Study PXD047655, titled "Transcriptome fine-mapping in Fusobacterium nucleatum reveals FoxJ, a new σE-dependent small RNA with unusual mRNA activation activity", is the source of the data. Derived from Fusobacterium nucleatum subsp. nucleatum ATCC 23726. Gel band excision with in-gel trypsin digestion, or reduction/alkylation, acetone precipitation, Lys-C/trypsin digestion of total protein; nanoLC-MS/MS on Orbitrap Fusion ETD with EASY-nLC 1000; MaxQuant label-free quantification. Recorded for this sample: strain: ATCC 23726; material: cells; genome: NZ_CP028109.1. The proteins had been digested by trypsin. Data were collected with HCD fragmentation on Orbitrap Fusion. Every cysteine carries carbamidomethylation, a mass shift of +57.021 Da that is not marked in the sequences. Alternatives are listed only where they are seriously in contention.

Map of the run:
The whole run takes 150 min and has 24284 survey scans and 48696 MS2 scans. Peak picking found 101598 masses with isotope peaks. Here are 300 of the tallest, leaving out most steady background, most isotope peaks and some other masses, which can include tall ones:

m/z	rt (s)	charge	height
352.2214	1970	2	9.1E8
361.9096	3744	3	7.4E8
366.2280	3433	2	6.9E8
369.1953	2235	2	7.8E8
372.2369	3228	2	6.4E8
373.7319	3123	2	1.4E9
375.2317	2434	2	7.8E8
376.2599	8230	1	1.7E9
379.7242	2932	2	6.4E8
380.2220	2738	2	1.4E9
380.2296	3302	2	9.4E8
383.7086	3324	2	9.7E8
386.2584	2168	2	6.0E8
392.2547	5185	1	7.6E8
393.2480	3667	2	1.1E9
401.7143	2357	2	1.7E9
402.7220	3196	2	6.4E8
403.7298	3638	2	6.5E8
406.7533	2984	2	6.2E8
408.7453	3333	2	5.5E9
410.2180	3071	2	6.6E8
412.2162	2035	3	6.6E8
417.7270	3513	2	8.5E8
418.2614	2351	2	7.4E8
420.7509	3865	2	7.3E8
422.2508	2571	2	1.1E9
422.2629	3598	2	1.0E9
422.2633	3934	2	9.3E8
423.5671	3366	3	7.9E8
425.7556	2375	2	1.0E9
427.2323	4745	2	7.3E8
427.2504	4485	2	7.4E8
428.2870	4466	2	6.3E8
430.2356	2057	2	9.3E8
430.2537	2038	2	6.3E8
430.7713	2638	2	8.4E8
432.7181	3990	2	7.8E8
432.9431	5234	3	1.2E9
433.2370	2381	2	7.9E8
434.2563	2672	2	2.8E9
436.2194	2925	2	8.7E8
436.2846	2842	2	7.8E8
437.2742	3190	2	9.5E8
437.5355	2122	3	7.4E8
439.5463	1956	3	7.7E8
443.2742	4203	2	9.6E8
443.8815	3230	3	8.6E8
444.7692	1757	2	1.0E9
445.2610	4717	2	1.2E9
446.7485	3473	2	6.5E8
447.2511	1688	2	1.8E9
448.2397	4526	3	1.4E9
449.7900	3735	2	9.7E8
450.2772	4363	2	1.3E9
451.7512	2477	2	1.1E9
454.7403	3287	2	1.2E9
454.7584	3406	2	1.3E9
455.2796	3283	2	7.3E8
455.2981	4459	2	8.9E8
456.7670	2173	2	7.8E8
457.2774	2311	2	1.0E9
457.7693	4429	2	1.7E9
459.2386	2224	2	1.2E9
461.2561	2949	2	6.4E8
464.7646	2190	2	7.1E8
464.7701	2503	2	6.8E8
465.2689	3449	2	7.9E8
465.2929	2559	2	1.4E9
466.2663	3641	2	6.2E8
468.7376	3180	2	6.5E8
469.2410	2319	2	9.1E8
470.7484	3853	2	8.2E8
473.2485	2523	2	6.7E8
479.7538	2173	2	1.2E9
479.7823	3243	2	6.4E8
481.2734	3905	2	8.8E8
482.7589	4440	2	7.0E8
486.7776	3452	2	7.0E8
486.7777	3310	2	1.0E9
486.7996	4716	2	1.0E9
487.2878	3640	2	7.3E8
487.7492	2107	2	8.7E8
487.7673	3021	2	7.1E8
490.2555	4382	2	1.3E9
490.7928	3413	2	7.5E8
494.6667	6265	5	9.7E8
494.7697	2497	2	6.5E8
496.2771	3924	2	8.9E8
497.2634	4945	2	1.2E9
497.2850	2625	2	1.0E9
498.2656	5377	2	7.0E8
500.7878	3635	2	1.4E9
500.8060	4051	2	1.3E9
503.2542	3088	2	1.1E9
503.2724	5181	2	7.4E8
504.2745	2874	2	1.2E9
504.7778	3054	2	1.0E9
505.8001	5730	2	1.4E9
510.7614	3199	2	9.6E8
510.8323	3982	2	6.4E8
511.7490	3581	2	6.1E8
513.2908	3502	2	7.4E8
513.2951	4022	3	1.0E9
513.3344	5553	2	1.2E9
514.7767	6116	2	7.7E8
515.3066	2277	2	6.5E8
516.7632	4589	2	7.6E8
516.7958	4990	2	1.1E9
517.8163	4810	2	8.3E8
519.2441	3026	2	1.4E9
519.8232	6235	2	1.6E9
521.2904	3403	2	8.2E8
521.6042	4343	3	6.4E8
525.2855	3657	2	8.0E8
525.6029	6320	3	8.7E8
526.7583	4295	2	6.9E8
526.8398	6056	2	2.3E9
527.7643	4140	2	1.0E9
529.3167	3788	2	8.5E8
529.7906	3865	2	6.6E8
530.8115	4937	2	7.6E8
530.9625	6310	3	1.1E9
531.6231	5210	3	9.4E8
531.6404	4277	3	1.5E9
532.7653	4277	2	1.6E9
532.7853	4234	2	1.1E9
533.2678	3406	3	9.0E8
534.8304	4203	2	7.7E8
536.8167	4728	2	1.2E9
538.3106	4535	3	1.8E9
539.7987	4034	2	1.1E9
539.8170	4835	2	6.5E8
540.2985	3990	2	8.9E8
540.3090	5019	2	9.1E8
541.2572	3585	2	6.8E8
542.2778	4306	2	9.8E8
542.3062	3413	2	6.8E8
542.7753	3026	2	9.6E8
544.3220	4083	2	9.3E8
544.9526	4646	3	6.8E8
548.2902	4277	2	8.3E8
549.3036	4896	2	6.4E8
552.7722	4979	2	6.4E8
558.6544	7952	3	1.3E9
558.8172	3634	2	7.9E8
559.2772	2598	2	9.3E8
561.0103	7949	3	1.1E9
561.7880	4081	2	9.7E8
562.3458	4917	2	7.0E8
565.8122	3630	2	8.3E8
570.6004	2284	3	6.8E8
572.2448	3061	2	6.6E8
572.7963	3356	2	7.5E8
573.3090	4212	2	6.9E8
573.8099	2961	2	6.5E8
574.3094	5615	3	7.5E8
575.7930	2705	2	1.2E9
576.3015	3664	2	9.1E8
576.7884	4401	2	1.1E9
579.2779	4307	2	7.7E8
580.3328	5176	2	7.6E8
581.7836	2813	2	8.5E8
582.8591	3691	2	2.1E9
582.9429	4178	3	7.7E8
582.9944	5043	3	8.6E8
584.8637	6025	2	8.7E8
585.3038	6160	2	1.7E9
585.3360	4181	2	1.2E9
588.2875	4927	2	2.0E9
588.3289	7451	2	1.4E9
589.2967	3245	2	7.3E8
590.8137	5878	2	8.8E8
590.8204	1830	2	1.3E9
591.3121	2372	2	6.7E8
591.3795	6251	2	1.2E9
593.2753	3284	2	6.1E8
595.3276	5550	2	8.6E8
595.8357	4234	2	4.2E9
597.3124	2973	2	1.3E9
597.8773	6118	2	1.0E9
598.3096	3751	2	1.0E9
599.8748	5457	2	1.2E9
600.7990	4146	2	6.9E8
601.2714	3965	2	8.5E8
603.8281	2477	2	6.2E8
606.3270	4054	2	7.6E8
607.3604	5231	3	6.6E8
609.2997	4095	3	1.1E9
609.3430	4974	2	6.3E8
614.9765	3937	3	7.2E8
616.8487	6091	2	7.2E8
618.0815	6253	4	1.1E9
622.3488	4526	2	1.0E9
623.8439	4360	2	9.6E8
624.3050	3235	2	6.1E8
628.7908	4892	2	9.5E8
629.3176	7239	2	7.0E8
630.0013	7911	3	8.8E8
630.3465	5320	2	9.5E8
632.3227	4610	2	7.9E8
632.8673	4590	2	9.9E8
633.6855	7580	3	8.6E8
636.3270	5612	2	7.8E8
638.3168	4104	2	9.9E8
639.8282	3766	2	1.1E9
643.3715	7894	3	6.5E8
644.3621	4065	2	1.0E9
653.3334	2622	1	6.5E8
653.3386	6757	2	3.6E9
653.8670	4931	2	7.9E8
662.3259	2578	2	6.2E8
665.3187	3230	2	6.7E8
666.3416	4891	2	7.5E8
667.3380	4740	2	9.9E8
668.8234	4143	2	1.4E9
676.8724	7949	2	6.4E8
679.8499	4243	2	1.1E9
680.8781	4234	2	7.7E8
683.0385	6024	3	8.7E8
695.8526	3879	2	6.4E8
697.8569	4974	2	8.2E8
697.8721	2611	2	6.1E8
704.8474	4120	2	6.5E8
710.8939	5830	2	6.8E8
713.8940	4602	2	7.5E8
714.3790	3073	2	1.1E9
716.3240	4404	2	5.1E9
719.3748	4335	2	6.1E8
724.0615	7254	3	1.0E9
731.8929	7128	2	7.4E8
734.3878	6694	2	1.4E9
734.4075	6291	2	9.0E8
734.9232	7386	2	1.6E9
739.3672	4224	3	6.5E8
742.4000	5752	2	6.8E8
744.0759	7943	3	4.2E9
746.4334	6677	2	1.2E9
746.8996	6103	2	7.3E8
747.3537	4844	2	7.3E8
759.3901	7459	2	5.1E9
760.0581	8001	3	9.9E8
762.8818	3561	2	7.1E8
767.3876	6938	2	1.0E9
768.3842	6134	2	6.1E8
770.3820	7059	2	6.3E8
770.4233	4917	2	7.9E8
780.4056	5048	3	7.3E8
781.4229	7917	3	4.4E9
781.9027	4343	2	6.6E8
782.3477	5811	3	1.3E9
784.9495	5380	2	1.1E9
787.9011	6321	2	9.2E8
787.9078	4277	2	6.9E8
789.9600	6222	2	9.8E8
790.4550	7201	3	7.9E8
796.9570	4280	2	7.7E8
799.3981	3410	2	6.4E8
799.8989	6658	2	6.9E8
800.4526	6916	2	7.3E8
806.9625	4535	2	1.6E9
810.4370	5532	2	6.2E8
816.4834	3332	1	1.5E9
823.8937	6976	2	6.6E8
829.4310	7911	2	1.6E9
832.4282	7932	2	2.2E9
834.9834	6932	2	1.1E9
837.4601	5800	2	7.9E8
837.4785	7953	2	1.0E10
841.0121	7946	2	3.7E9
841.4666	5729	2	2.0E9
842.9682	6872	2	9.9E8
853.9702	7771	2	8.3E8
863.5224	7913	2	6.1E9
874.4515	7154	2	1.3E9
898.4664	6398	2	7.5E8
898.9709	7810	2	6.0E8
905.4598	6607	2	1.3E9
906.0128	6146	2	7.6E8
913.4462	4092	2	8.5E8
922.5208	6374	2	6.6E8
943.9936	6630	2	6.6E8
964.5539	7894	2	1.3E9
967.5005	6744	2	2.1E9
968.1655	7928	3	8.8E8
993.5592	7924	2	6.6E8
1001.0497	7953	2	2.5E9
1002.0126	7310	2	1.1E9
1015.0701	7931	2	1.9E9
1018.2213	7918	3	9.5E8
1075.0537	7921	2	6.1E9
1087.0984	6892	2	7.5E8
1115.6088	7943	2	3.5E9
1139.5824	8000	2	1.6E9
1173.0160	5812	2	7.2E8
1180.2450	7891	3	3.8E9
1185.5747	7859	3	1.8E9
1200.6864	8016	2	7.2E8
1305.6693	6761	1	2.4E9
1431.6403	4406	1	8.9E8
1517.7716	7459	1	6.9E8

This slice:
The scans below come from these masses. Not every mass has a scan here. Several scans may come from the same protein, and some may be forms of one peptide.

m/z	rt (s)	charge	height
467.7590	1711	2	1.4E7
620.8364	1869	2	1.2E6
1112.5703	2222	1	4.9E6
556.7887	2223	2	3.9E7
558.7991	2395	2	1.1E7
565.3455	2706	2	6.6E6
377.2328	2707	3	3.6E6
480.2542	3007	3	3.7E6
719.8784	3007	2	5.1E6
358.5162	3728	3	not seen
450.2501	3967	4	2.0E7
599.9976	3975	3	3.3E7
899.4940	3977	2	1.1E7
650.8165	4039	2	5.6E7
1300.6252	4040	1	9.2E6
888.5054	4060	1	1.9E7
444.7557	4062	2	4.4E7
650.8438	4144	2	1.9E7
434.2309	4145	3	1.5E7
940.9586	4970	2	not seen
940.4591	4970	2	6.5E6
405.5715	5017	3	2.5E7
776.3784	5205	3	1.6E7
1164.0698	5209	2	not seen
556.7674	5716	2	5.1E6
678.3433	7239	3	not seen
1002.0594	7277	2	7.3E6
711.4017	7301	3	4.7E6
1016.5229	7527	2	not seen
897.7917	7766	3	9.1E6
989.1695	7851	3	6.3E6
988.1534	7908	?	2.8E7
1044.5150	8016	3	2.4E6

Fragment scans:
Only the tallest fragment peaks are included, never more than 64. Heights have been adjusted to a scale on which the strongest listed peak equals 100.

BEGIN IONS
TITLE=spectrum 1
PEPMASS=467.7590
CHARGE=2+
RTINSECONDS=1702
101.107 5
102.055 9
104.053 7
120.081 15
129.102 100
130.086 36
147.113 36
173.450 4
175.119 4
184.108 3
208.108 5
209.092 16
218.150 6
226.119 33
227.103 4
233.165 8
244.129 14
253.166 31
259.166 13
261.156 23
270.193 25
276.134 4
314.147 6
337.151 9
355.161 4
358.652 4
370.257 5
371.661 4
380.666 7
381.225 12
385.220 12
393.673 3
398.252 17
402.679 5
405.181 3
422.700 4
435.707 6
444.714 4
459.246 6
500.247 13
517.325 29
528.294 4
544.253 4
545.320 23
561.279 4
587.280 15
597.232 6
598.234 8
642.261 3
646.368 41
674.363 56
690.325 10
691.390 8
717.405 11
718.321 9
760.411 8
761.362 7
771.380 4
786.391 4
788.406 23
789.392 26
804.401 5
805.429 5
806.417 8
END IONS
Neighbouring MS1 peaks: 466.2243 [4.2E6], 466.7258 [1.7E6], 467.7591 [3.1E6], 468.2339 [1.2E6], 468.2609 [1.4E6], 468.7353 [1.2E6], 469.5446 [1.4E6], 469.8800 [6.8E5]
Peak assignments:
129.102	y(1)-H2O
674.363	b(5)
646.368	a(5)
130.086	y(1)-NH3
147.113	y(1)
253.166	b(2)-NH3
517.325	a(4)
270.193	b(2)
261.156	y(2)
545.320	b(4)
788.406	b(6)
398.252	b(3)
120.081	imm. F
244.129	y(2)-NH3
381.225	b(3)-NH3
102.055	imm. E
760.411	a(6)
459.246	parent-NH3 2+
804.401	y(6)-NH3
370.257	a(3)
101.107	imm. K
528.294	b(4)-NH3
771.380	b(6)-NH3
561.279	int. RQFE
405.181	int. QFE
Suggested sequence: IRQFENK [0.98]
Protein: Phosphoglucomutase/phosphomannomutase, alpha/beta/alpha domain II (pgm, D5RAG9)

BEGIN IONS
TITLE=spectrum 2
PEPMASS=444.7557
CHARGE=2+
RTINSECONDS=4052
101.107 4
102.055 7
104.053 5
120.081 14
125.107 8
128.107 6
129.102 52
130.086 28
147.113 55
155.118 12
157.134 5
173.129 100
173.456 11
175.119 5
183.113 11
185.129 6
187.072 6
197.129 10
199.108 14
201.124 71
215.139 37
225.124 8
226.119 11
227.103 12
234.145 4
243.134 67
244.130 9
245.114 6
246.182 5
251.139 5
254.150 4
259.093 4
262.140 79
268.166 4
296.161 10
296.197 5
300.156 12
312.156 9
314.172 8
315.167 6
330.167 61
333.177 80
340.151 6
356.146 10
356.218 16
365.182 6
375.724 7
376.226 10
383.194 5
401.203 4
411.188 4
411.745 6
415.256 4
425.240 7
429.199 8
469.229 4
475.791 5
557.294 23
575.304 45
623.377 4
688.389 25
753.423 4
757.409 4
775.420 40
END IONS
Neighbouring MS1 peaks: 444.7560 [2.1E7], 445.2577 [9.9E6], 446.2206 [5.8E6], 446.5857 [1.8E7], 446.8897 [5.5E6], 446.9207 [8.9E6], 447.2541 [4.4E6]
Peak assignments:
173.129	a(2)
333.177	y(3)
262.140	y(2)
201.124	b(2)
243.134	int. IE
330.167	int. SIE
147.113	y(1)
129.102	y(1)-H2O
575.304	y(5)
775.420	y(7)
215.139	int. IE-CO
130.086	y(1)-NH3
688.389	y(6)
557.294	y(5)-H2O
356.218	int. IEL
300.156	int. LAD
183.113	b(2)-H2O
296.161	int. ELA-H2O
244.130	y(2)-H2O
312.156	int. SIE-H2O
225.124	int. IE-H2O
314.172	int. ELA
429.199	int. ELAD
425.240	b(4)-H2O
102.055	imm. E
245.114	y(2)-NH3
187.072	int. AD
185.129	int. LA
315.167	y(3)-H2O
296.197	b(3)-H2O
157.134	int. LA-CO
757.409	y(7)-H2O
101.107	imm. K
Suggested sequence: LSIELADK [0.99]
Protein: Phosphoglucomutase/phosphomannomutase, alpha/beta/alpha domain II (pgm, D5RAG9)

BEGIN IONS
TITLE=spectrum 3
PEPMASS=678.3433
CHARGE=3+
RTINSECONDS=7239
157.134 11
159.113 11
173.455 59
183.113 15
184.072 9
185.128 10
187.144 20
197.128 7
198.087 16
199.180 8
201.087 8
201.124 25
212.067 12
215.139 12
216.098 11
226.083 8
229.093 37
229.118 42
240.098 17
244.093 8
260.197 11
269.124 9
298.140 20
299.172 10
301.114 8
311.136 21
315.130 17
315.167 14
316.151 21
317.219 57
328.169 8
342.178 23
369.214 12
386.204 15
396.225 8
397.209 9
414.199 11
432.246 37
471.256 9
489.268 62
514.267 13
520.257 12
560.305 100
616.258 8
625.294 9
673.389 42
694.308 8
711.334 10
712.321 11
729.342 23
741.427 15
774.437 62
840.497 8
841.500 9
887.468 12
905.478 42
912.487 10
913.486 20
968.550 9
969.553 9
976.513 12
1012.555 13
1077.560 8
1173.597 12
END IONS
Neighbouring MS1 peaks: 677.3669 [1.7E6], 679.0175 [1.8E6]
Peak assignments:
560.305	y(6)
489.268	y(5)
774.437	y(8)
317.219	y(3)
673.389	y(7)
905.478	y(9)
229.118	b(2)
432.246	y(4)
201.124	a(2)
729.342	b(7)
316.151	b(3)
187.144	int. TL-CO
298.140	b(3)-H2O
315.130	int. ENA
198.087	int. NT-H2O
887.468	y(9)-H2O
976.513	y(10)
215.139	int. TL
1173.597	y(12)-H2O
157.134	int. AL-CO
712.321	b(7)-NH3
216.098	int. NT
414.199	int. VENA
159.113	y(3) 2+
260.197	y(2)
185.128	int. AL
711.334	b(7)-H2O
299.172	int. NAL
397.209	b(4)-H2O
244.093	int. EN
226.083	int. EN-H2O
1077.560	y(11)
301.114	int. AGN[+0.9840]G
197.128	int. TL-H2O
Suggested sequence: LDSVENALNTAMTLAGN[+0.9840]GIK [0.50]; alternatively LDSVENAINTAMTLAGN[+0.9840]GIK [0.50]
The sequence fits with Ile and with Leu.
Protein: Phosphoglucomutase/phosphomannomutase, alpha/beta/alpha domain II (pgm, D5RAG9)

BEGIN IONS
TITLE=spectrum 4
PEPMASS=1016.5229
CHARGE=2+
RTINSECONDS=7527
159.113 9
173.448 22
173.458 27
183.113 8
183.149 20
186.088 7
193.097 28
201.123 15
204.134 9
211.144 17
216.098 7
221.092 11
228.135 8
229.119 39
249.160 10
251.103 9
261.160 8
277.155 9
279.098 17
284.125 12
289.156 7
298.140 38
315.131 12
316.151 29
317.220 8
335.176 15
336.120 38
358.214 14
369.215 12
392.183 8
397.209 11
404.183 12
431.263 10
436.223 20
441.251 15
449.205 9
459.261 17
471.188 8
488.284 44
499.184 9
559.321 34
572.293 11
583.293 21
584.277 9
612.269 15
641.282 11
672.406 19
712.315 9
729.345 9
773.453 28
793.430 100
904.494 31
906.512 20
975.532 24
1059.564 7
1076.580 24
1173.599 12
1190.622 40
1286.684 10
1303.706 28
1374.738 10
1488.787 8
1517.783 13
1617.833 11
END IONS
Peak assignments:
488.284	y(5)
1190.622	y(12)
229.119	b(2)
298.140	b(3)-H2O
559.321	y(6)
904.494	y(9)
316.151	b(3)
773.453	y(8)
1303.706	y(13)
975.532	y(10)
1076.580	y(11)
672.406	y(7)
201.123	a(2)
1173.599	y(12)-NH3
315.131	int. ENA
641.282	b(6)-NH3
397.209	b(4)-H2O
1617.833	y(16)
431.263	y(4)
1374.738	y(14)
1286.684	y(13)-NH3
712.315	b(7)-NH3
729.345	b(7)
1488.787	y(15)
317.220	y(3)
228.135	int. LN
186.088	int. NA
216.098	int. NT
Suggested sequence: LDSVENALNTAMTLAGNGIK [0.50]; alternatively LDSVENAINTAMTLAGNGIK [0.50]
The sequence fits with Ile and with Leu.
Protein: Phosphoglucomutase/phosphomannomutase, alpha/beta/alpha domain II (pgm, D5RAG9)

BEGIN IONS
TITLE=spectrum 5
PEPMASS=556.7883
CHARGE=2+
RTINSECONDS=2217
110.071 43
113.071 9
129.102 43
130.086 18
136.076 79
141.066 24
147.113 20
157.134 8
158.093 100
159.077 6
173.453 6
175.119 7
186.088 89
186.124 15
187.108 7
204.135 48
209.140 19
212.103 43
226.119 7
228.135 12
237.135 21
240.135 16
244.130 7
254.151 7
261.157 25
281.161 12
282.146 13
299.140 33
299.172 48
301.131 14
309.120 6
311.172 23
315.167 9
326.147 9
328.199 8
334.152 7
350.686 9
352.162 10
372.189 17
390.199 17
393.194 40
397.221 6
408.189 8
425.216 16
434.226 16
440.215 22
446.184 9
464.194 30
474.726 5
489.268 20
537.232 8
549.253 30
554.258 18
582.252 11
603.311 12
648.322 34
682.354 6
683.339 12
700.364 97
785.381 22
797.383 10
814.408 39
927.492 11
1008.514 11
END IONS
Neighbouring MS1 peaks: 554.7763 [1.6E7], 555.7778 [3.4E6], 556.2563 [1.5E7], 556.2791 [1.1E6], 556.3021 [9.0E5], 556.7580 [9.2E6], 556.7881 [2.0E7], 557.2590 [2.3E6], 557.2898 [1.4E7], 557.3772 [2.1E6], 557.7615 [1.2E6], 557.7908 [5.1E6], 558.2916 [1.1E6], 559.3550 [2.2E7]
Peak assignments:
158.093	a(2)
700.364	y(6)
186.088	b(2)
299.172	b(3)
129.102	y(1)-H2O
212.103	int. NP
814.408	y(7)
261.157	y(2)
311.172	int. PNV
440.215	int. PNVE
147.113	y(1)
489.268	y(4)
130.086	y(1)-NH3
554.258	int. PNVEN
390.199	y(3)
372.189	y(3)-H2O
425.216	int. NPNV
282.146	b(3)-NH3
281.161	b(3)-H2O
683.339	y(6)-NH3
228.135	int. IN
603.311	y(5)
927.492	y(8)
797.383	y(7)-NH3
326.147	int. NPN
350.686	y(6) 2+
244.130	y(2)-NH3
682.354	y(6)-H2O
Suggested sequence: NAINPNVENK [0.99]
Protein: Phosphoglucomutase/phosphomannomutase, alpha/beta/alpha domain II (pgm, D5RAG9)

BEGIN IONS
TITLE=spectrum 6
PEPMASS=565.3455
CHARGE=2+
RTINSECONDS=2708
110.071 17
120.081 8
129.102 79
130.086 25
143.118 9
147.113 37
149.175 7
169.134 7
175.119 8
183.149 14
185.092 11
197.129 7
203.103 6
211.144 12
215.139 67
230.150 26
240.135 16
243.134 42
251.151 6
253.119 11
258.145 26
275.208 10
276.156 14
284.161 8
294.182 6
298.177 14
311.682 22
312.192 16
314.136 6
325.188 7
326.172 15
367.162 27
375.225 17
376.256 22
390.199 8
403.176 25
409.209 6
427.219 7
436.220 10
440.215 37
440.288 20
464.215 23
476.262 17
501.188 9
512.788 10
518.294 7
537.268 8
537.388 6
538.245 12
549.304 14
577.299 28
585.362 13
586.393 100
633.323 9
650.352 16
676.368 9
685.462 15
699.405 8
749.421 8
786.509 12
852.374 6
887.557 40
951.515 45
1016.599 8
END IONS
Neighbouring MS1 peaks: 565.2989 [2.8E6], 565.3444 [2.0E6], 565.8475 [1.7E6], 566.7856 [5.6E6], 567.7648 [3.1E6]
Peak assignments:
586.393	y(5)
129.102	y(1)-H2O
215.139	a(2)
243.134	b(2)
887.557	y(8)
147.113	y(1)
130.086	y(1)-NH3
376.256	y(3)
440.288	int. PITK
312.192	int. PIT
326.172	b(3)-H2O
685.462	y(6)
298.177	int. TVP
786.509	y(7)
275.208	y(2)
1016.599	y(9)
427.219	b(4)-H2O
294.182	int. PIT-H2O
Suggested sequence: LETTVPITKK [0.99]
Protein: Phosphoglucomutase/phosphomannomutase, alpha/beta/alpha domain II (pgm, D5RAG9)

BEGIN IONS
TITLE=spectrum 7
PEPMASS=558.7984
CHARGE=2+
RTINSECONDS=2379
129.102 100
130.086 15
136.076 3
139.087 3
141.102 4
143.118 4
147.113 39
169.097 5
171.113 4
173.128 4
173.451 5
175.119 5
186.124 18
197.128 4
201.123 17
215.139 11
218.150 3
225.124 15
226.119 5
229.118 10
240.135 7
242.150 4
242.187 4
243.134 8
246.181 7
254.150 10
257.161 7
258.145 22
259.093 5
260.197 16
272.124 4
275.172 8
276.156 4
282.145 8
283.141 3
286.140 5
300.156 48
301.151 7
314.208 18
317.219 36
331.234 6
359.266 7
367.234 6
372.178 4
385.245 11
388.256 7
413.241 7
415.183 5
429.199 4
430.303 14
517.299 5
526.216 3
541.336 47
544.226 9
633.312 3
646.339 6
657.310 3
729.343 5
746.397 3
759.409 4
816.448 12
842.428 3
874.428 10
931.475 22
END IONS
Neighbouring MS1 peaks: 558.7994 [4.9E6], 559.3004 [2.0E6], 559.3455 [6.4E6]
Peak assignments:
129.102	y(1)-H2O
300.156	int. GLE
147.113	y(1)
931.475	y(8)
258.145	y(2)-NH3
186.124	b(2)
130.086	y(1)-NH3
816.448	y(7)
275.172	y(2)
282.145	int. GLE-H2O
301.151	b(3)
257.161	y(2)-H2O
388.256	y(3)
646.339	y(5)
169.097	b(2)-NH3
729.343	b(7)
517.299	y(4)
286.140	int. DGL
415.183	int. DGLE
372.178	int. LEE
429.199	int. GLEE
283.141	b(3)-H2O
842.428	b(8)
Suggested sequence: GKDGLEEIQK [0.99]
Protein: Phosphoglucomutase/phosphomannomutase, alpha/beta/alpha domain II (pgm, D5RAG9)

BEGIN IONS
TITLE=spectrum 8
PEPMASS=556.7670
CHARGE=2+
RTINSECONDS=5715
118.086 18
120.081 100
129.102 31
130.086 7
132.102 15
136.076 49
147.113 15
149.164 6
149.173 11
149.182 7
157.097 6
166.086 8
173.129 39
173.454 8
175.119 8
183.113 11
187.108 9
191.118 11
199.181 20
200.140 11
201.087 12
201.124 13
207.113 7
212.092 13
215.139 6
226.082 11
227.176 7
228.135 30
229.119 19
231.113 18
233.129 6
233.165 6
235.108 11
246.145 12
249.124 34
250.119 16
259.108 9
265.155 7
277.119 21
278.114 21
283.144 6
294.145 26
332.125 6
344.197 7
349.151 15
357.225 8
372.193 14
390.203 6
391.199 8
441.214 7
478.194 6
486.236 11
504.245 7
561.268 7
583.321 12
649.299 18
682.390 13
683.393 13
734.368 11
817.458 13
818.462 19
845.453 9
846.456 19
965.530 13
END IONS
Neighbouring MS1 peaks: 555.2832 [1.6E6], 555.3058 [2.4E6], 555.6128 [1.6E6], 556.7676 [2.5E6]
Peak assignments:
120.081	imm. F
136.076	imm. Y
249.124	a(2)
228.135	y(2)-H2O
277.119	b(2)
229.119	y(2)-NH3
649.299	b(5)-H2O
349.151	int. NYA
132.102	y(1)
372.193	b(3)-H2O
246.145	y(2)
486.236	b(4)-H2O
259.108	b(2)-H2O
391.199	int. INY
504.245	b(4)
390.203	b(3)
478.194	int. NYAE
Suggested sequence: EFINYAENL [0.80]
Protein: Phosphoglucomutase/phosphomannomutase, alpha/beta/alpha domain II (pgm, D5RAG9), if the peptide is right

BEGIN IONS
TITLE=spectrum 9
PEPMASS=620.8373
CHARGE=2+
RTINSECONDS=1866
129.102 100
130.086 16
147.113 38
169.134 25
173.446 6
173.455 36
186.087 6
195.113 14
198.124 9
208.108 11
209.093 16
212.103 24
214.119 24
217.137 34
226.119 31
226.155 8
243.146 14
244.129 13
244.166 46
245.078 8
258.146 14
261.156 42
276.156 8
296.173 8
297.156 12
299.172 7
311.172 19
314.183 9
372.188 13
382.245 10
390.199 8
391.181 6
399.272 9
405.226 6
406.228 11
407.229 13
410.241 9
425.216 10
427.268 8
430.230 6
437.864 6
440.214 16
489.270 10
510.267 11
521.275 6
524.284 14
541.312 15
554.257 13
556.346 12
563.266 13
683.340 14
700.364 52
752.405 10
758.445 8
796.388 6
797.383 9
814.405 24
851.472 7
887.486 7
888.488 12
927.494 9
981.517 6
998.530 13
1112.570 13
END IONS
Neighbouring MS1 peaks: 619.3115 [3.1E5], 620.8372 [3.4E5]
Compared with scan 5, the neutral mass is about 128.10 Da heavier. Recurring here: that scan's y(1), y(2), y(3), y(4), y(6), y(7) and y(8). Moved by the same mass: that scan's b(2) to 314.183 (b(3) here), b(3) to 427.268 (b(4) here).
Peak assignments:
129.102	y(1)-H2O
700.364	y(6)
261.156	y(2)
147.113	y(1)
226.119	b(2)-NH3
814.405	y(7)
212.103	int. NP
214.119	int. NV
311.172	b(6)-NH3 2+
440.214	int. PNVE
130.086	y(1)-NH3
541.312	b(5)
243.146	b(2)
683.340	y(6)-NH3
524.284	b(5)-NH3
244.129	y(2)-NH3
372.188	y(3)-H2O
554.257	int. PNVEN
998.530	y(9)
1112.570	y(10)
297.156	b(3)-NH3
489.270	y(4)
752.405	b(7)
425.216	int. NPNV
927.494	y(8)
410.241	b(4)-NH3
797.383	y(7)-NH3
399.272	a(4)
314.183	b(3)
427.268	b(4)
296.173	b(3)-H2O
390.199	y(3)
299.172	int. NAI
851.472	b(8)
796.388	y(7)-H2O
186.087	int. NA
Suggested sequence: KNAINPNVENK [0.99]
Protein: Phosphoglucomutase/phosphomannomutase, alpha/beta/alpha domain II (pgm, D5RAG9)

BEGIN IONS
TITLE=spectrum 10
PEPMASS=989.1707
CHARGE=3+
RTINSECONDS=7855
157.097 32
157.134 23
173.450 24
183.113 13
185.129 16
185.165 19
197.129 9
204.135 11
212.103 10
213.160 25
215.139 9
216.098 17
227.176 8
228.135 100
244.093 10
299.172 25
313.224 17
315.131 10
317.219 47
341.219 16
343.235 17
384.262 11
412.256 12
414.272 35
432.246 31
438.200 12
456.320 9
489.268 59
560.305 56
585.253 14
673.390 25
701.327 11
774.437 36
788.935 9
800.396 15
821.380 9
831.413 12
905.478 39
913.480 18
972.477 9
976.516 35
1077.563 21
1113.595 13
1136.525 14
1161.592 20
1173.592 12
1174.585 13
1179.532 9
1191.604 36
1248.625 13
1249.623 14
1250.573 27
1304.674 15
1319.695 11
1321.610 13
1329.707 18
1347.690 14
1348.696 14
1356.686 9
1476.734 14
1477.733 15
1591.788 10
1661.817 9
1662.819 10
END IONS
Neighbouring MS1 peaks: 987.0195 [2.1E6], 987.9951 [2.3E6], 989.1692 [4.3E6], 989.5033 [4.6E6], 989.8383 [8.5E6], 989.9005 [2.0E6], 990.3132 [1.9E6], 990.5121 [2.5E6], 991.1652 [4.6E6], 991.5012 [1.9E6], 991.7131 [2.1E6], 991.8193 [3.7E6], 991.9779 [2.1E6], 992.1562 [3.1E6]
Peak assignments:
228.135	b(3)
489.268	y(5)
560.305	y(6)
317.219	y(3)
905.478	y(9)
1191.604	y(12)
774.437	y(8)
976.516	y(10)
157.097	b(2)
432.246	y(4)
673.390	y(7)
299.172	int. NAL
157.134	int. AI-CO
1077.563	y(11)
1161.592	b(11)
313.224	a(4)
216.098	int. NT
185.129	int. AI
341.219	b(4)
1477.733	b(14) M+1
1348.696	b(13) M+1
1249.623	b(12) M+1
1476.734	b(14)
1347.690	b(13)
1174.585	y(12)-NH3
1248.625	b(12)
1173.592	y(12)-H2O
412.256	b(5)
831.413	b(16) 2+
1319.695	a(13)
384.262	a(5)
1662.819	b(16) M+1
315.131	int. ENA
244.093	int. EN
1661.817	b(16)
197.129	int. TL-H2O
215.139	int. TL
Suggested sequence: GVAIAYDSRLDSVENALNTAMTLAGN[+0.9840]GIK [0.50]; alternatively GVAIAYDSRLDSVENAINTAMTLAGN[+0.9840]GIK [0.50]
The sequence fits with Ile and with Leu.
Protein: Phosphoglucomutase/phosphomannomutase, alpha/beta/alpha domain II (pgm, D5RAG9)

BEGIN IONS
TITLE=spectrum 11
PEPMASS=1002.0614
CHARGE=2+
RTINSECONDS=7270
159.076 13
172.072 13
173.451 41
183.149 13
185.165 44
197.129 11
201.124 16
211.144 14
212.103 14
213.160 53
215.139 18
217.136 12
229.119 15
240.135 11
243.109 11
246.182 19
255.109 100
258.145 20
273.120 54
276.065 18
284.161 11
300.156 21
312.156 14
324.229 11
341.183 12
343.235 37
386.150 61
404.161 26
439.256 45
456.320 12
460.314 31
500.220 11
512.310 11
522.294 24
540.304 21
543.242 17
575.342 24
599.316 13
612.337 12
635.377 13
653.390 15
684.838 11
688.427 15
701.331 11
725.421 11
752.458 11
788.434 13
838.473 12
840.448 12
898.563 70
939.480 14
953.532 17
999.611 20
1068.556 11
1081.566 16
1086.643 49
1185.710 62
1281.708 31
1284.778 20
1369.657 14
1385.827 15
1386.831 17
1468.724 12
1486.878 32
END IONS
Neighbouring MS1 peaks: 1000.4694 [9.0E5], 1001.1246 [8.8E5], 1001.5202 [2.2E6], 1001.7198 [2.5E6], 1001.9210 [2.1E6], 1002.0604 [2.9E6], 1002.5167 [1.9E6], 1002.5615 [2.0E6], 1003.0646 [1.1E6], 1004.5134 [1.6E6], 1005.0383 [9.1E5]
Peak assignments:
255.109	b(3)-H2O
898.563	y(8)
1185.710	y(11)
386.150	b(4)-H2O
273.120	b(3)
213.160	int. IV
1086.643	y(10)
439.256	int. PLLD
185.165	int. IV-CO
1486.878	y(14)
460.314	y(4)
404.161	b(4)
575.342	y(5)
540.304	int. PLLDT
999.611	y(9)
1284.778	y(12)
246.182	y(2)
215.139	int. IT
1386.831	y(13) M+1
201.124	int. TV
1385.827	y(13)
688.427	y(6)
653.390	int. PLLDTI
229.119	int. LD
211.144	int. PL
172.072	b(2)
159.076	int. GT
183.149	int. PL-CO
197.129	int. IT-H2O
324.229	int. PLL
701.331	b(7)-H2O
500.220	b(5)-NH3
Suggested sequence: NGTMITTVVSTPLLDTIVK [0.99]
Protein: Phosphoglucomutase/phosphomannomutase, alpha/beta/alpha domain II (pgm, D5RAG9)

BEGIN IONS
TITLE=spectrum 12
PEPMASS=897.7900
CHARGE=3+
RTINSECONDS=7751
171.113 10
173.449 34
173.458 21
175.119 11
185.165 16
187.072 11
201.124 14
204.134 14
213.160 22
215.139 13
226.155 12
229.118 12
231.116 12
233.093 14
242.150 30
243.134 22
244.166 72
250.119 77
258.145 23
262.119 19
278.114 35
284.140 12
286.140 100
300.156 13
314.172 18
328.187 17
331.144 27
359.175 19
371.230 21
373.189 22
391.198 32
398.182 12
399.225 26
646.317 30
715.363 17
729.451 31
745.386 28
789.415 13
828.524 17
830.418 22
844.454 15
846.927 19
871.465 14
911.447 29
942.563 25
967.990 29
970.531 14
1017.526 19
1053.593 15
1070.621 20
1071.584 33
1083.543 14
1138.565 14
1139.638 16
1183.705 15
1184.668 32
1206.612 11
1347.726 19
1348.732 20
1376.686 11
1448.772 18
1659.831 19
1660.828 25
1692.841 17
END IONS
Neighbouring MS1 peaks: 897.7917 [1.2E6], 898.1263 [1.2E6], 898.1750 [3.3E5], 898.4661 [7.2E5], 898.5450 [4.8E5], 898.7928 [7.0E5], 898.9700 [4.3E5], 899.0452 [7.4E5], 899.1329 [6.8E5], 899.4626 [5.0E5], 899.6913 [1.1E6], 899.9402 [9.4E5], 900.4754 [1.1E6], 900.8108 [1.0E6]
Peak assignments:
286.140	b(3)
244.166	y(2)
1071.584	y(10)
1184.668	y(11)
967.990	y(17) 2+
911.447	y(16) 2+
399.225	b(4)
258.145	a(3)
373.189	int. IQM
371.230	a(4)
1348.732	y(12) M+1
1347.726	y(12)
1017.526	y(18) 2+
359.175	int. QMV
846.927	y(15) 2+
1448.772	y(13)
715.363	y(7)
1692.841	y(15)
328.187	int. DVI
871.465	y(8)
1138.565	y(20)-NH3 2+
970.531	y(9)
789.415	y(14) 2+
226.155	y(2)-H2O
229.118	y(4)-NH3 2+
187.072	b(2)
Suggested sequence: ADVIQMVLEDETYLTVRPSGTEPK [0.99]
Protein: Phosphoglucomutase/phosphomannomutase, alpha/beta/alpha domain II (pgm, D5RAG9)

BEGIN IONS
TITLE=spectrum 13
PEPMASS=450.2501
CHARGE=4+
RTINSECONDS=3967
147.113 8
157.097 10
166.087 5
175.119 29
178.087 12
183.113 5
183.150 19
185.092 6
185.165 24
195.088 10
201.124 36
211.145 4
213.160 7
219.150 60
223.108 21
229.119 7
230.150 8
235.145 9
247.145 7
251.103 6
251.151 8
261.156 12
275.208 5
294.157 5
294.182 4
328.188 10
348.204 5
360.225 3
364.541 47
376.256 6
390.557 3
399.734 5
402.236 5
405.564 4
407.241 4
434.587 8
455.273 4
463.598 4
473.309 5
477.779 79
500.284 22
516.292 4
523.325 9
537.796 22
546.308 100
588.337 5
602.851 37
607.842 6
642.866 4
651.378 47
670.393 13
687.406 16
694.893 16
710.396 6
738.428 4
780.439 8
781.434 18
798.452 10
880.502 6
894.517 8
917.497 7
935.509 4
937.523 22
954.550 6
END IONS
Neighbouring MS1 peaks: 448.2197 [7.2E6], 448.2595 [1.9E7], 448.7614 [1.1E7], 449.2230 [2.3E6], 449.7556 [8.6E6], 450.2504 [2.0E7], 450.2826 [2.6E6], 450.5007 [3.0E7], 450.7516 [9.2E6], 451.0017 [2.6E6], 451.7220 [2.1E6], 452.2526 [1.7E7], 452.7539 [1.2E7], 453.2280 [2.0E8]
Peak assignments:
546.308	y(10) 2+
477.779	y(9) 2+
219.150	a(2)
651.378	y(12) 2+
364.541	y(10) 3+
602.851	y(11) 2+
201.124	int. VE-CO
175.119	y(1)
500.284	y(4)
537.796	y(10)-NH3 2+
937.523	y(9)-NH3
223.108	int. YS-CO
183.150	int. PL-CO
781.434	y(7)-NH3
694.893	y(13) 2+
195.088	int. HG
157.097	int. GV
251.151	int. LH
434.587	y(12) 3+
247.145	b(2)
229.119	int. VE
710.396	y(6)-NH3
954.550	y(9)
185.092	int. SP
251.103	int. YS
880.502	y(8)-NH3
348.204	int. PLH
294.157	int. HGV
399.734	y(7) 2+
402.236	y(11) 3+
463.598	y(13) 3+
642.866	y(12)-NH3 2+
407.241	int. LHGV
211.145	int. PL
Suggested sequence: FVYSPLHGVAARPVER [0.99]
Protein: Phosphoglucomutase/phosphomannomutase, alpha/beta/alpha domain II (pgm, D5RAG9)

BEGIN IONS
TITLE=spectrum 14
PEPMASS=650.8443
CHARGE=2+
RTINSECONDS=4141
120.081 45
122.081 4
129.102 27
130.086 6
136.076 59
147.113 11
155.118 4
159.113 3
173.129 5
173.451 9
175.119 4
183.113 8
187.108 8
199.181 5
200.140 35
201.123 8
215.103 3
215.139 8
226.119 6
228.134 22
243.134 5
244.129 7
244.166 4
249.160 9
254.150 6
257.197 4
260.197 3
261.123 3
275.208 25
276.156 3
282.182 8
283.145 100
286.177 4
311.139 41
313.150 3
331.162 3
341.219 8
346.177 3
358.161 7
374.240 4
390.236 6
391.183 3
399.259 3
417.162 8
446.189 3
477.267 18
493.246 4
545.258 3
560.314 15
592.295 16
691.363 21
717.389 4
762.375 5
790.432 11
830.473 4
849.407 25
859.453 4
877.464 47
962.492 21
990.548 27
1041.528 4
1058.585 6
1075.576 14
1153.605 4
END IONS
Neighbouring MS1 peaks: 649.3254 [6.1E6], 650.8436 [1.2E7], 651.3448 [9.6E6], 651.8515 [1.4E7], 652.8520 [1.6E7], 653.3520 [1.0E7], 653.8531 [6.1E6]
Peak assignments:
283.145	a(2)
136.076	imm. Y
877.464	y(8)
120.081	imm. F
311.139	b(2)
129.102	y(1)-H2O
990.548	y(9)
275.208	y(2)
691.363	y(6)
477.267	y(4)
592.295	y(5)
147.113	y(1)
790.432	y(7)
201.123	int. IS
183.113	int. IS-H2O
187.108	int. SV
417.162	int. VDSD
244.129	int. DK
390.236	y(3)
130.086	y(1)-NH3
173.129	int. IS-CO
493.246	b(4)-H2O
859.453	y(8)-H2O
1153.605	y(10)
257.197	y(2)-H2O
286.177	int. SVV
446.189	int. DSDK
159.113	int. SV-CO
313.150	int. SDK-H2O
215.103	int. VD
331.162	int. SDK
399.259	int. ISVV
Suggested sequence: FYISVVDSDKK [0.99]
Protein: Phosphoglucomutase/phosphomannomutase, alpha/beta/alpha domain II (pgm, D5RAG9)

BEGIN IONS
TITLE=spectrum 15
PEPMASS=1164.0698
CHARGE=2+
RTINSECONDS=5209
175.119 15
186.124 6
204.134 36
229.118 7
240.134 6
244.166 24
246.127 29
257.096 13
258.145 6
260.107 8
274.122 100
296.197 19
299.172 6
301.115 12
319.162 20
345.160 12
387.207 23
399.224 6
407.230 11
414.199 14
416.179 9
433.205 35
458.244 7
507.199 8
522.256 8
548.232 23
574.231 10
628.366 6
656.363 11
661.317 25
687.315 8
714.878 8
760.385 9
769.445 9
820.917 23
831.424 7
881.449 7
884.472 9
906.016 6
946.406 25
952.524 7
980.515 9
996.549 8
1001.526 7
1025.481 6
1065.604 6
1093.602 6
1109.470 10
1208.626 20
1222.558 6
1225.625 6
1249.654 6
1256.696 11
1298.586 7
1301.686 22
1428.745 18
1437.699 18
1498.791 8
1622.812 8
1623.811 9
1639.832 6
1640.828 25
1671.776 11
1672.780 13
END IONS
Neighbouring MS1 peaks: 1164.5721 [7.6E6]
Peak assignments:
274.122	b(2)
204.134	y(2)
433.205	y(4)
246.127	a(2)
661.317	y(6)
1640.828	y(16)
387.207	b(3)
820.917	y(16) 2+
548.232	y(5)
319.162	y(3)
1428.745	y(14)
414.199	int. IAND
345.160	int. CIA
301.115	int. AND
1256.696	y(12)
1623.811	y(16)-NH3
760.385	y(7)
416.179	y(4)-NH3
687.315	b(6)
714.878	y(14) 2+
1622.812	y(16)-H2O
1001.526	y(10)
229.118	int. LD
831.424	y(8)
881.449	b(17)-H2O 2+
458.244	b(4)
299.172	int. IAN
186.124	y(2)-H2O
399.224	int. AVLD
Suggested sequence: ICIANDPDGDRVGLAVLDNDGK [0.99]
Protein: Phosphoglucomutase/phosphomannomutase, alpha/beta/alpha domain II (pgm, D5RAG9)

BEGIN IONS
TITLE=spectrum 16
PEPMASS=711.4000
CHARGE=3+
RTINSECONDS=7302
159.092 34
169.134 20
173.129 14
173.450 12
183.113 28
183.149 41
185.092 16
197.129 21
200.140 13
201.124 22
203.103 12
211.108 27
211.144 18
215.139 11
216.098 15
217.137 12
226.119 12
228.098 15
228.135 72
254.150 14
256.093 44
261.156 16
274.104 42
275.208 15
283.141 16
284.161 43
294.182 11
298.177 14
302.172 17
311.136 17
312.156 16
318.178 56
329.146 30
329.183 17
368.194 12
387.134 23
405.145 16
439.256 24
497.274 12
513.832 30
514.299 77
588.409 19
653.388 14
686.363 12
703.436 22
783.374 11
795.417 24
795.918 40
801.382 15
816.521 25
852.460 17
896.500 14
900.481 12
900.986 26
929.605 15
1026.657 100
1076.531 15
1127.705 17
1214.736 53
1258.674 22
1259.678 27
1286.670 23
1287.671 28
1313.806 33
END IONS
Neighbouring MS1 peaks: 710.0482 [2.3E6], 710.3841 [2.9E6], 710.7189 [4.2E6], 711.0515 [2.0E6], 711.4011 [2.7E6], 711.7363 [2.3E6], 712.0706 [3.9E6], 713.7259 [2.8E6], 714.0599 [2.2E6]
Peak assignments:
1026.657	y(9)
1214.736	y(11)
256.093	b(3)-H2O
284.161	int. TTV-H2O
274.104	b(3)
1313.806	y(12)
513.832	y(9) 2+
816.521	y(7)
439.256	int. PLLD
387.134	b(4)-H2O
703.436	y(6)
588.409	y(5)
302.172	int. TTV
1127.705	y(10)
405.145	b(4)
801.382	b(8)-H2O
275.208	y(2)
929.605	y(8)
653.388	int. PLLDTI
Suggested sequence: N[+0.9840]GTMITTVVSTPLLDTIVKK [0.98]
Protein: Phosphoglucomutase/phosphomannomutase, alpha/beta/alpha domain II (pgm, D5RAG9)

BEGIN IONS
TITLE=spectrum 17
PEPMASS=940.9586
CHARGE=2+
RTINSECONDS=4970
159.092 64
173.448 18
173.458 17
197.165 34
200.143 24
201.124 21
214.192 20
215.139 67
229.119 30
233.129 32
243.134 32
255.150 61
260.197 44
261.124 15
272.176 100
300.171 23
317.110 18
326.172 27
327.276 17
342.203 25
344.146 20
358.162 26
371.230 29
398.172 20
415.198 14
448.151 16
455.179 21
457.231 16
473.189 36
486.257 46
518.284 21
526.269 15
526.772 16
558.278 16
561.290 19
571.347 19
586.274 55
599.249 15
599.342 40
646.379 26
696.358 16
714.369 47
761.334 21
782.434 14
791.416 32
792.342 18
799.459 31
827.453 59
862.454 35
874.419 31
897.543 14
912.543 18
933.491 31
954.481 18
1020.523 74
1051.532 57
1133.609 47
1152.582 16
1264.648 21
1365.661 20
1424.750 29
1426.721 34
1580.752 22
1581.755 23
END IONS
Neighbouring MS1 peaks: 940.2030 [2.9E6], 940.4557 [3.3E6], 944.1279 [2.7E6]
Peak assignments:
272.176	a(2)
1020.523	y(9)
159.092	imm. W
1133.609	y(10)
260.197	y(2)
862.454	y(7)
933.491	y(8)
371.230	y(3)-H2O
646.379	y(5)
300.171	b(2)
1581.755	y(14) M+1
1580.752	y(14)
518.284	y(4)
1264.648	y(11)
317.110	int. DSN
448.151	int. DSNM
599.249	b(5)-NH3
415.198	b(3)
Suggested sequence: WLDSNMLSASEKEELK selected as M+1 [0.70]; alternatively WLDSDMLSASEKEELK [0.20]
More than one sequence is compatible with the scan.
Protein: Phosphoglucomutase/phosphomannomutase, alpha/beta/alpha domain II (pgm, D5RAG9), if the peptide is right

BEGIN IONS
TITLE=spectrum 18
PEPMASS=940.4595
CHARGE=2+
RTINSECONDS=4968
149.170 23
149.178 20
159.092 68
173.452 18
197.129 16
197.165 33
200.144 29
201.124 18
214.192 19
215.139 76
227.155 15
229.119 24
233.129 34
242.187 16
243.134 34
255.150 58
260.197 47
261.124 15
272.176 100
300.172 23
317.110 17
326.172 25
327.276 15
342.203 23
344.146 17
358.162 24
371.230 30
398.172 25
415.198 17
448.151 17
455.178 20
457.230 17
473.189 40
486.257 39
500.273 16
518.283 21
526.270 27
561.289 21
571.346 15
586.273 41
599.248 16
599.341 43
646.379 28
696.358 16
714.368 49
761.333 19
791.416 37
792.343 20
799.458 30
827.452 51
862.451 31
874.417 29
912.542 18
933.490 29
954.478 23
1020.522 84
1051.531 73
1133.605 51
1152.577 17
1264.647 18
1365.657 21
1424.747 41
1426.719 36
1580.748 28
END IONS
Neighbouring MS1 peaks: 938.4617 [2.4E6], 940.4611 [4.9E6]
Peak assignments:
272.176	a(2)
1020.522	y(9)
159.092	imm. W
1133.605	y(10)
260.197	y(2)
862.451	y(7)
371.230	y(3)-H2O
933.490	y(8)
1580.748	y(14)
646.379	y(5)
300.172	b(2)
518.283	y(4)
1264.647	y(11)
415.198	b(3)
317.110	int. DSN
448.151	int. DSNM
599.248	b(5)-NH3
242.187	y(2)-H2O
500.273	y(4)-H2O
Suggested sequence: WLDSNMLSASEKEELK [0.99]
Protein: Phosphoglucomutase/phosphomannomutase, alpha/beta/alpha domain II (pgm, D5RAG9)

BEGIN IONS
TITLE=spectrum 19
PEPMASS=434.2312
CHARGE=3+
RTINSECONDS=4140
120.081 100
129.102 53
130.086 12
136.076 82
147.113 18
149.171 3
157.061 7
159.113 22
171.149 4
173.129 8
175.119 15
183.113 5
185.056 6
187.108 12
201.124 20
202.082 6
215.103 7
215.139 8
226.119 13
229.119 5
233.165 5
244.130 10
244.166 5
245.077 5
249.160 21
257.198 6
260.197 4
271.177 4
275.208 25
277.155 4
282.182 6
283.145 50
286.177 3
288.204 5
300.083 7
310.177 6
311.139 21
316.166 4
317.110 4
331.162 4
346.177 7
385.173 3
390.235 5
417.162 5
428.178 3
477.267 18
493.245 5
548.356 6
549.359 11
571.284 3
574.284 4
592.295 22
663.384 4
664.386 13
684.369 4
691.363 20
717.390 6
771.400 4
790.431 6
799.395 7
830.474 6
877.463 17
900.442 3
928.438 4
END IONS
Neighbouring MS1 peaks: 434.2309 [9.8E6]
Same neutral mass as scan 14, in a different charge state and at about the same time. Shared peaks include scan 14's y(1), y(2), y(3), y(4), y(5), y(6), y(7) and y(8).
Peak assignments:
120.081	imm. F
136.076	imm. Y
129.102	y(1)-H2O
283.145	a(2)
275.208	y(2)
592.295	y(5)
249.160	int. YI-CO
311.139	b(2)
201.124	int. IS
691.363	y(6)
147.113	y(1)
477.267	y(4)
877.463	y(8)
130.086	y(1)-NH3
187.108	y(3)-NH3 2+
244.130	int. DK
173.129	int. IS-CO
215.103	int. VD
790.431	y(7)
257.198	y(2)-H2O
493.245	b(4)-H2O
183.113	int. IS-H2O
417.162	int. VDSD
390.235	y(3)
277.155	int. YI
331.162	int. SDK
574.284	y(5)-H2O
286.177	int. SVV
Suggested sequence: FYISVVDSDKK [0.99]
Protein: Phosphoglucomutase/phosphomannomutase, alpha/beta/alpha domain II (pgm, D5RAG9)

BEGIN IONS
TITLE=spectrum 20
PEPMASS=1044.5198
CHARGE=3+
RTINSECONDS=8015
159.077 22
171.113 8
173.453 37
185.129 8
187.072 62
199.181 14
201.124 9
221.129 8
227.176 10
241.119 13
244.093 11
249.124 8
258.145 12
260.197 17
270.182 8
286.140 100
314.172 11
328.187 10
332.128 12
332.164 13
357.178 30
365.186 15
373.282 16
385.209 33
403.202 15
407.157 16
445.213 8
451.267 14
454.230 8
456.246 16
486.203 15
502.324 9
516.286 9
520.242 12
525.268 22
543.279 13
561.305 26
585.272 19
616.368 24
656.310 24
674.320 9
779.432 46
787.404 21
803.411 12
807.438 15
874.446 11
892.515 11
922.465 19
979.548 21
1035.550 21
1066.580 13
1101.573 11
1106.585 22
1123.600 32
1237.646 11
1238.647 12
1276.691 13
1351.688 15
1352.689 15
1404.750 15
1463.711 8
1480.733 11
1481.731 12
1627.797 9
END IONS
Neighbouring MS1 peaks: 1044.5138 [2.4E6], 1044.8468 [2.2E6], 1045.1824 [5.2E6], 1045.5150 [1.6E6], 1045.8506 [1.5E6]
Peak assignments:
286.140	b(3)
187.072	b(2)
779.432	y(6)
385.209	b(4)
1123.600	y(10)
357.178	int. NEI
656.310	b(7)-H2O
616.368	y(5)
525.268	b(6)-H2O
159.077	a(2)
1106.585	y(10)-NH3
787.404	b(8)
979.548	y(8)
260.197	y(2)
373.282	y(3)
407.157	int. YNE
456.246	b(5)
403.202	int. ASMI
1352.689	y(12) M+1
1351.688	y(12)
199.181	int. II-CO
332.164	int. SMI
543.279	b(6)
1066.580	y(9)
1238.647	y(11) M+1
520.242	int. IYNE
1481.731	y(13) M+1
332.128	int. AEM
258.145	a(3)
1480.733	y(13)
892.515	y(7)
1237.646	y(11)
244.093	int. EN
314.172	int. IAE
227.176	int. II
201.124	int. SI
502.324	y(4)
1627.797	y(14)
674.320	b(7)
171.113	int. AV
270.182	int. AVV
185.129	int. IA
249.124	int. TF
1463.711	y(13)-NH3
445.213	int. IAEM
221.129	int. TF-CO
Suggested sequence: DAVVASMIIAEMATTFENNGSSIYNEIIK [0.99]
Protein: Phosphoglucomutase/phosphomannomutase, alpha/beta/alpha domain II (pgm, D5RAG9)

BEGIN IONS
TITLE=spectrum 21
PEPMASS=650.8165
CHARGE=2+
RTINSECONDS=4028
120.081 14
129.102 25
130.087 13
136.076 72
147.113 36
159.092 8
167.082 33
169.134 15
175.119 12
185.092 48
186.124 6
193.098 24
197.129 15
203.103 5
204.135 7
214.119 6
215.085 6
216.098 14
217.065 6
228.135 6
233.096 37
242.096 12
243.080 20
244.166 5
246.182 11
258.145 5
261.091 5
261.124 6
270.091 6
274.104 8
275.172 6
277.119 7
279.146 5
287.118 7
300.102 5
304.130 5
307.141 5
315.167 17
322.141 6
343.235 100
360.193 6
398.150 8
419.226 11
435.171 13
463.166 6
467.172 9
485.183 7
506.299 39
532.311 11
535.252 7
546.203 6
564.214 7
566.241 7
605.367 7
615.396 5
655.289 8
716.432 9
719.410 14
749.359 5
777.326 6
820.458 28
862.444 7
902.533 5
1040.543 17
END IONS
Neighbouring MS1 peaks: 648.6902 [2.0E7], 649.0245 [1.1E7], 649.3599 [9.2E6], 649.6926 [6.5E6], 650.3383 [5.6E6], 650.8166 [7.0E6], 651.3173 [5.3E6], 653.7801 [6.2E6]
Peak assignments:
343.235	y(3)
136.076	imm. Y
506.299	y(4)
233.096	a(2)
147.113	y(1)
820.458	y(7)
129.102	y(1)-H2O
243.080	b(2)-H2O
1040.543	y(9)
315.167	int. TNV
169.134	int. PV-CO
197.129	int. PV
216.098	int. TN
719.410	y(6)
130.087	y(1)-NH3
246.182	y(2)
605.367	y(5)
564.214	b(5)-H2O
463.166	b(4)-H2O
360.193	int. VYP
777.326	b(7)-H2O
214.119	int. NV
186.124	int. NV-CO
261.124	int. YP
322.141	int. GYT
304.130	int. GYT-H2O
300.102	b(3)-H2O
261.091	b(2)
Suggested sequence: EMGYTNVYPVK [0.99]
Protein: Phosphoglucomutase/phosphomannomutase, alpha/beta/alpha domain II (pgm, D5RAG9)

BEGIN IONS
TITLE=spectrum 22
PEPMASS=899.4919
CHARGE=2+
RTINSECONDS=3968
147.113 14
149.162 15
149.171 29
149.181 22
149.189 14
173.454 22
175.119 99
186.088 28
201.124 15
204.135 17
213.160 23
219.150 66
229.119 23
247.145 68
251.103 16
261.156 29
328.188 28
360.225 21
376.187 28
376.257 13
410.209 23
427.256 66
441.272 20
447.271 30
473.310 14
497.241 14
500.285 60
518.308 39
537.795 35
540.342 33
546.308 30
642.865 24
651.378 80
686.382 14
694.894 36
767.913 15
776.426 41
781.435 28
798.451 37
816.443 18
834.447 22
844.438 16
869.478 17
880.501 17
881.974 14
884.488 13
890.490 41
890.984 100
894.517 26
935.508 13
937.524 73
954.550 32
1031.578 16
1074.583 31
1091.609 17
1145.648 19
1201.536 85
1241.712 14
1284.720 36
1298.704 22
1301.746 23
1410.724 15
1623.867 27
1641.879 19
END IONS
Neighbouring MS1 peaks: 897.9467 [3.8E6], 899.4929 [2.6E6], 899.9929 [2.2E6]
The same neutral mass as scan 13, in a different charge state and at about the same time. The peaks in common include scan 13's b(2), y(1), y(4), y(9), y(10) 2+, y(12) 2+ and y(13) 2+.
Peak assignments:
890.984	parent-NH3 2+
175.119	y(1)
651.378	y(12) 2+
937.524	y(9)-NH3
247.145	b(2)
219.150	a(2)
500.285	y(4)
776.426	y(14) 2+
890.490	parent-H2O 2+
694.894	y(13) 2+
1284.720	y(12)-NH3
537.795	y(10)-NH3 2+
954.550	y(9)
1074.583	y(10)-NH3
546.308	y(10) 2+
781.435	y(7)-NH3
1623.867	b(15)
642.865	y(12)-NH3 2+
410.209	b(3)
229.119	int. VE
1301.746	y(12)
1298.704	b(12)
816.443	a(7)
880.501	y(8)-NH3
1091.609	y(10)
251.103	int. YS
844.438	b(7)
767.913	y(14)-NH3 2+
201.124	int. VE-CO
686.382	y(13)-NH3 2+
497.241	b(4)
Suggested sequence: FVYSPLHGVAARPVER [0.99]
Protein: Phosphoglucomutase/phosphomannomutase, alpha/beta/alpha domain II (pgm, D5RAG9)

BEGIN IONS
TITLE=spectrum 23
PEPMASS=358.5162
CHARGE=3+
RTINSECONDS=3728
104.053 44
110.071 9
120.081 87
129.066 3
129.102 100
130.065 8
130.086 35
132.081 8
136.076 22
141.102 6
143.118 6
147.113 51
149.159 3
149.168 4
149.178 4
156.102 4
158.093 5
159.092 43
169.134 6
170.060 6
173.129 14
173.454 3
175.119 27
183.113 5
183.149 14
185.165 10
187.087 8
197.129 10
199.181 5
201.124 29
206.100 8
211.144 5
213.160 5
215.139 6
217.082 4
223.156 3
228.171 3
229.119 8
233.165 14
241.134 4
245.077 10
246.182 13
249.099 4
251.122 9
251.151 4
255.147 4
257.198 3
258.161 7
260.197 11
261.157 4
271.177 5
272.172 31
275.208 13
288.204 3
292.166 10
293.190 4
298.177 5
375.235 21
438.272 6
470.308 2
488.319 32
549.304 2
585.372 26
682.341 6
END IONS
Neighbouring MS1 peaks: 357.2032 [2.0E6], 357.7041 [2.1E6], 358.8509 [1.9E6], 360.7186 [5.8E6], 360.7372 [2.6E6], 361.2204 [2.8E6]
Peak assignments:
129.102	y(1)-H2O
120.081	imm. F
147.113	y(1)
104.053	imm. M
130.086	y(1)-NH3
136.076	imm. Y
275.208	y(2)
251.122	a(2)
682.341	y(5)
438.272	y(3)
257.198	y(2)-H2O
549.304	y(4)-H2O
Suggested sequence: MFLDEYKK [0.95]
Protein: Phosphoglucomutase/phosphomannomutase, alpha/beta/alpha domain II (pgm, D5RAG9)

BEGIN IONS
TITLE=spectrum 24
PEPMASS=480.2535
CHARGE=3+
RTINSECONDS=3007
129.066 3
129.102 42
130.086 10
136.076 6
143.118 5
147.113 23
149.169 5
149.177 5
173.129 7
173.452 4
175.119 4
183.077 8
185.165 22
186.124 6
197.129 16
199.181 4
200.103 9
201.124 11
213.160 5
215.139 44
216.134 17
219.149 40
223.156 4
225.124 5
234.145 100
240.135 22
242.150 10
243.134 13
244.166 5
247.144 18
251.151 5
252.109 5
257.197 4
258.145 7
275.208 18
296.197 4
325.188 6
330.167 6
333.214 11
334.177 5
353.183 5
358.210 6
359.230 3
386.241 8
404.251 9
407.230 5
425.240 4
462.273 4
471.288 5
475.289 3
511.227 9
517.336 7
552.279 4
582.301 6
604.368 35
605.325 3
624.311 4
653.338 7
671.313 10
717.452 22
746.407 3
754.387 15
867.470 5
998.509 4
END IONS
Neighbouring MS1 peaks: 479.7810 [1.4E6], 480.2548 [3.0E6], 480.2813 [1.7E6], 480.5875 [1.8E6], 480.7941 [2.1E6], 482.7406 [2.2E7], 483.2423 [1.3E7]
Peak assignments:
129.102	y(1)-H2O
147.113	y(1)
754.387	y(7)
130.086	y(1)-NH3
200.103	b(2)
183.077	b(2)-NH3
653.338	y(6)
582.301	y(5)
358.210	y(3)
244.166	y(2)
867.470	y(8)
998.509	y(9)
Suggested sequence: AQAGIMITASHNPK [0.90]
Protein: Phosphoglucomutase/phosphomannomutase, alpha/beta/alpha domain II (pgm, D5RAG9)

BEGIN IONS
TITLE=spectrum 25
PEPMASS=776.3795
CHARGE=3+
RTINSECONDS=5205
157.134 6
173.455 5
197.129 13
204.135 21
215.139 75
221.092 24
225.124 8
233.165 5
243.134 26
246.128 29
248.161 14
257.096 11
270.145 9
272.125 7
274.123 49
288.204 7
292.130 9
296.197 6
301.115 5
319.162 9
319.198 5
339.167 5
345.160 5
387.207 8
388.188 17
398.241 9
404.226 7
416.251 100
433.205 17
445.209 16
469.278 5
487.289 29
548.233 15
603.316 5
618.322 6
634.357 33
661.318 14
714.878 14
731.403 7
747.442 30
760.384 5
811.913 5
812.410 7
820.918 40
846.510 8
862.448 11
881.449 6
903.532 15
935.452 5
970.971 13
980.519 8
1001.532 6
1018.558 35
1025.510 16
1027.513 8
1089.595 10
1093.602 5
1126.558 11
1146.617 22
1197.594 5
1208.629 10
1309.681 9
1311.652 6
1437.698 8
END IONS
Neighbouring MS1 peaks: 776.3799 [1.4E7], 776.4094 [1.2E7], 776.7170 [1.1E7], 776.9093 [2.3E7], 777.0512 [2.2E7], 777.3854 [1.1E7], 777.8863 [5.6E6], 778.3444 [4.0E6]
Same neutral mass as scan 15, at another charge and at about the same time. Recurring here: that scan's y(3), y(4), y(5), y(6), y(7), y(10), y(14) 2+ and y(16) 2+.
Peak assignments:
274.123	b(2)
820.918	y(16) 2+
246.128	a(2)
204.135	y(2)
433.205	y(4)
548.233	y(5)
714.878	y(14) 2+
661.318	y(6)
970.971	y(19) 2+
319.162	y(3)
1027.513	y(20) 2+
387.207	b(3)
812.410	y(16)-NH3 2+
1001.532	y(10)
881.449	b(17)-H2O 2+
345.160	int. CIA
760.384	y(7)
301.115	int. AND
935.452	y(18) 2+
811.913	y(16)-H2O 2+
Suggested sequence: ICIANDPDGDRVGLAVLDNDGK [0.99]
Protein: Phosphoglucomutase/phosphomannomutase, alpha/beta/alpha domain II (pgm, D5RAG9)

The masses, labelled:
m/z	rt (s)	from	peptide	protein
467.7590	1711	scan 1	IRQFENK	pgm
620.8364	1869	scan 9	KNAINPNVENK	pgm
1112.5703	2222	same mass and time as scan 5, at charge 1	NAINPNVENK	pgm
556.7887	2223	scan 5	NAINPNVENK	pgm
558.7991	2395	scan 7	GKDGLEEIQK	pgm
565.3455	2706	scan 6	LETTVPITKK	pgm
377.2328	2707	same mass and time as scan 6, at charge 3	LETTVPITKK	pgm
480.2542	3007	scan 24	AQAGIMITASHNPK	pgm
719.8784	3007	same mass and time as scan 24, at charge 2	AQAGIMITASHNPK	pgm
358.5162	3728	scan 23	MFLDEYKK	pgm
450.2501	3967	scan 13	FVYSPLHGVAARPVER	pgm
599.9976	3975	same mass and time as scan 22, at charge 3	FVYSPLHGVAARPVER	pgm
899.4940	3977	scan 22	FVYSPLHGVAARPVER	pgm
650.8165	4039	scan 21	EMGYTNVYPVK	pgm
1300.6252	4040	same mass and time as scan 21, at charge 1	EMGYTNVYPVK	pgm
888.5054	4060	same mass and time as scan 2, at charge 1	LSIELADK	pgm
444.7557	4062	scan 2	LSIELADK	pgm
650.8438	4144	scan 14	FYISVVDSDKK	pgm
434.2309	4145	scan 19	FYISVVDSDKK	pgm
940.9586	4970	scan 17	WLDSNMLSASEKEELK selected as M+1 (uncertain)	pgm, if the peptide is right
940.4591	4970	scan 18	WLDSNMLSASEKEELK	pgm
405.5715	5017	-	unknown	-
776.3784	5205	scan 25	ICIANDPDGDRVGLAVLDNDGK	pgm
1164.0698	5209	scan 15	ICIANDPDGDRVGLAVLDNDGK	pgm
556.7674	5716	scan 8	EFINYAENL (uncertain)	pgm, if the peptide is right
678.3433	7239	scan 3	LDSVENALNTAMTLAGN[+0.9840]GIK (I or L uncertain)	pgm
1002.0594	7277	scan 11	NGTMITTVVSTPLLDTIVK	pgm
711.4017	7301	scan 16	N[+0.9840]GTMITTVVSTPLLDTIVKK	pgm
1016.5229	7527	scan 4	LDSVENALNTAMTLAGNGIK (I or L uncertain)	pgm
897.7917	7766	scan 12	ADVIQMVLEDETYLTVRPSGTEPK	pgm
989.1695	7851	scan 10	GVAIAYDSRLDSVENALNTAMTLAGN[+0.9840]GIK (I or L uncertain)	pgm
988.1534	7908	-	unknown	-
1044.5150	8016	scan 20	DAVVASMIIAEMATTFENNGSSIYNEIIK	pgm

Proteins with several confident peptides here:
- Scans 1, 2, 3, 4, 5, 6, 7, 9, 10, 11, 12, 13, 14, 15, 16, 18, 19, 20, 21, 22, 23, 24 and 25: 19 peptides of Phosphoglucomutase/phosphomannomutase, alpha/beta/alpha domain II (pgm, D5RAG9). These scans cover residues 19-42, 105-133, 155-168, 235-245, 250-265, 269-279, 304-311, 316-337, 364-383, 402-408, 434-462, 471-490, 524-547 and 550-560 of its 580 residues. Scans 8 and 17 may belong here too.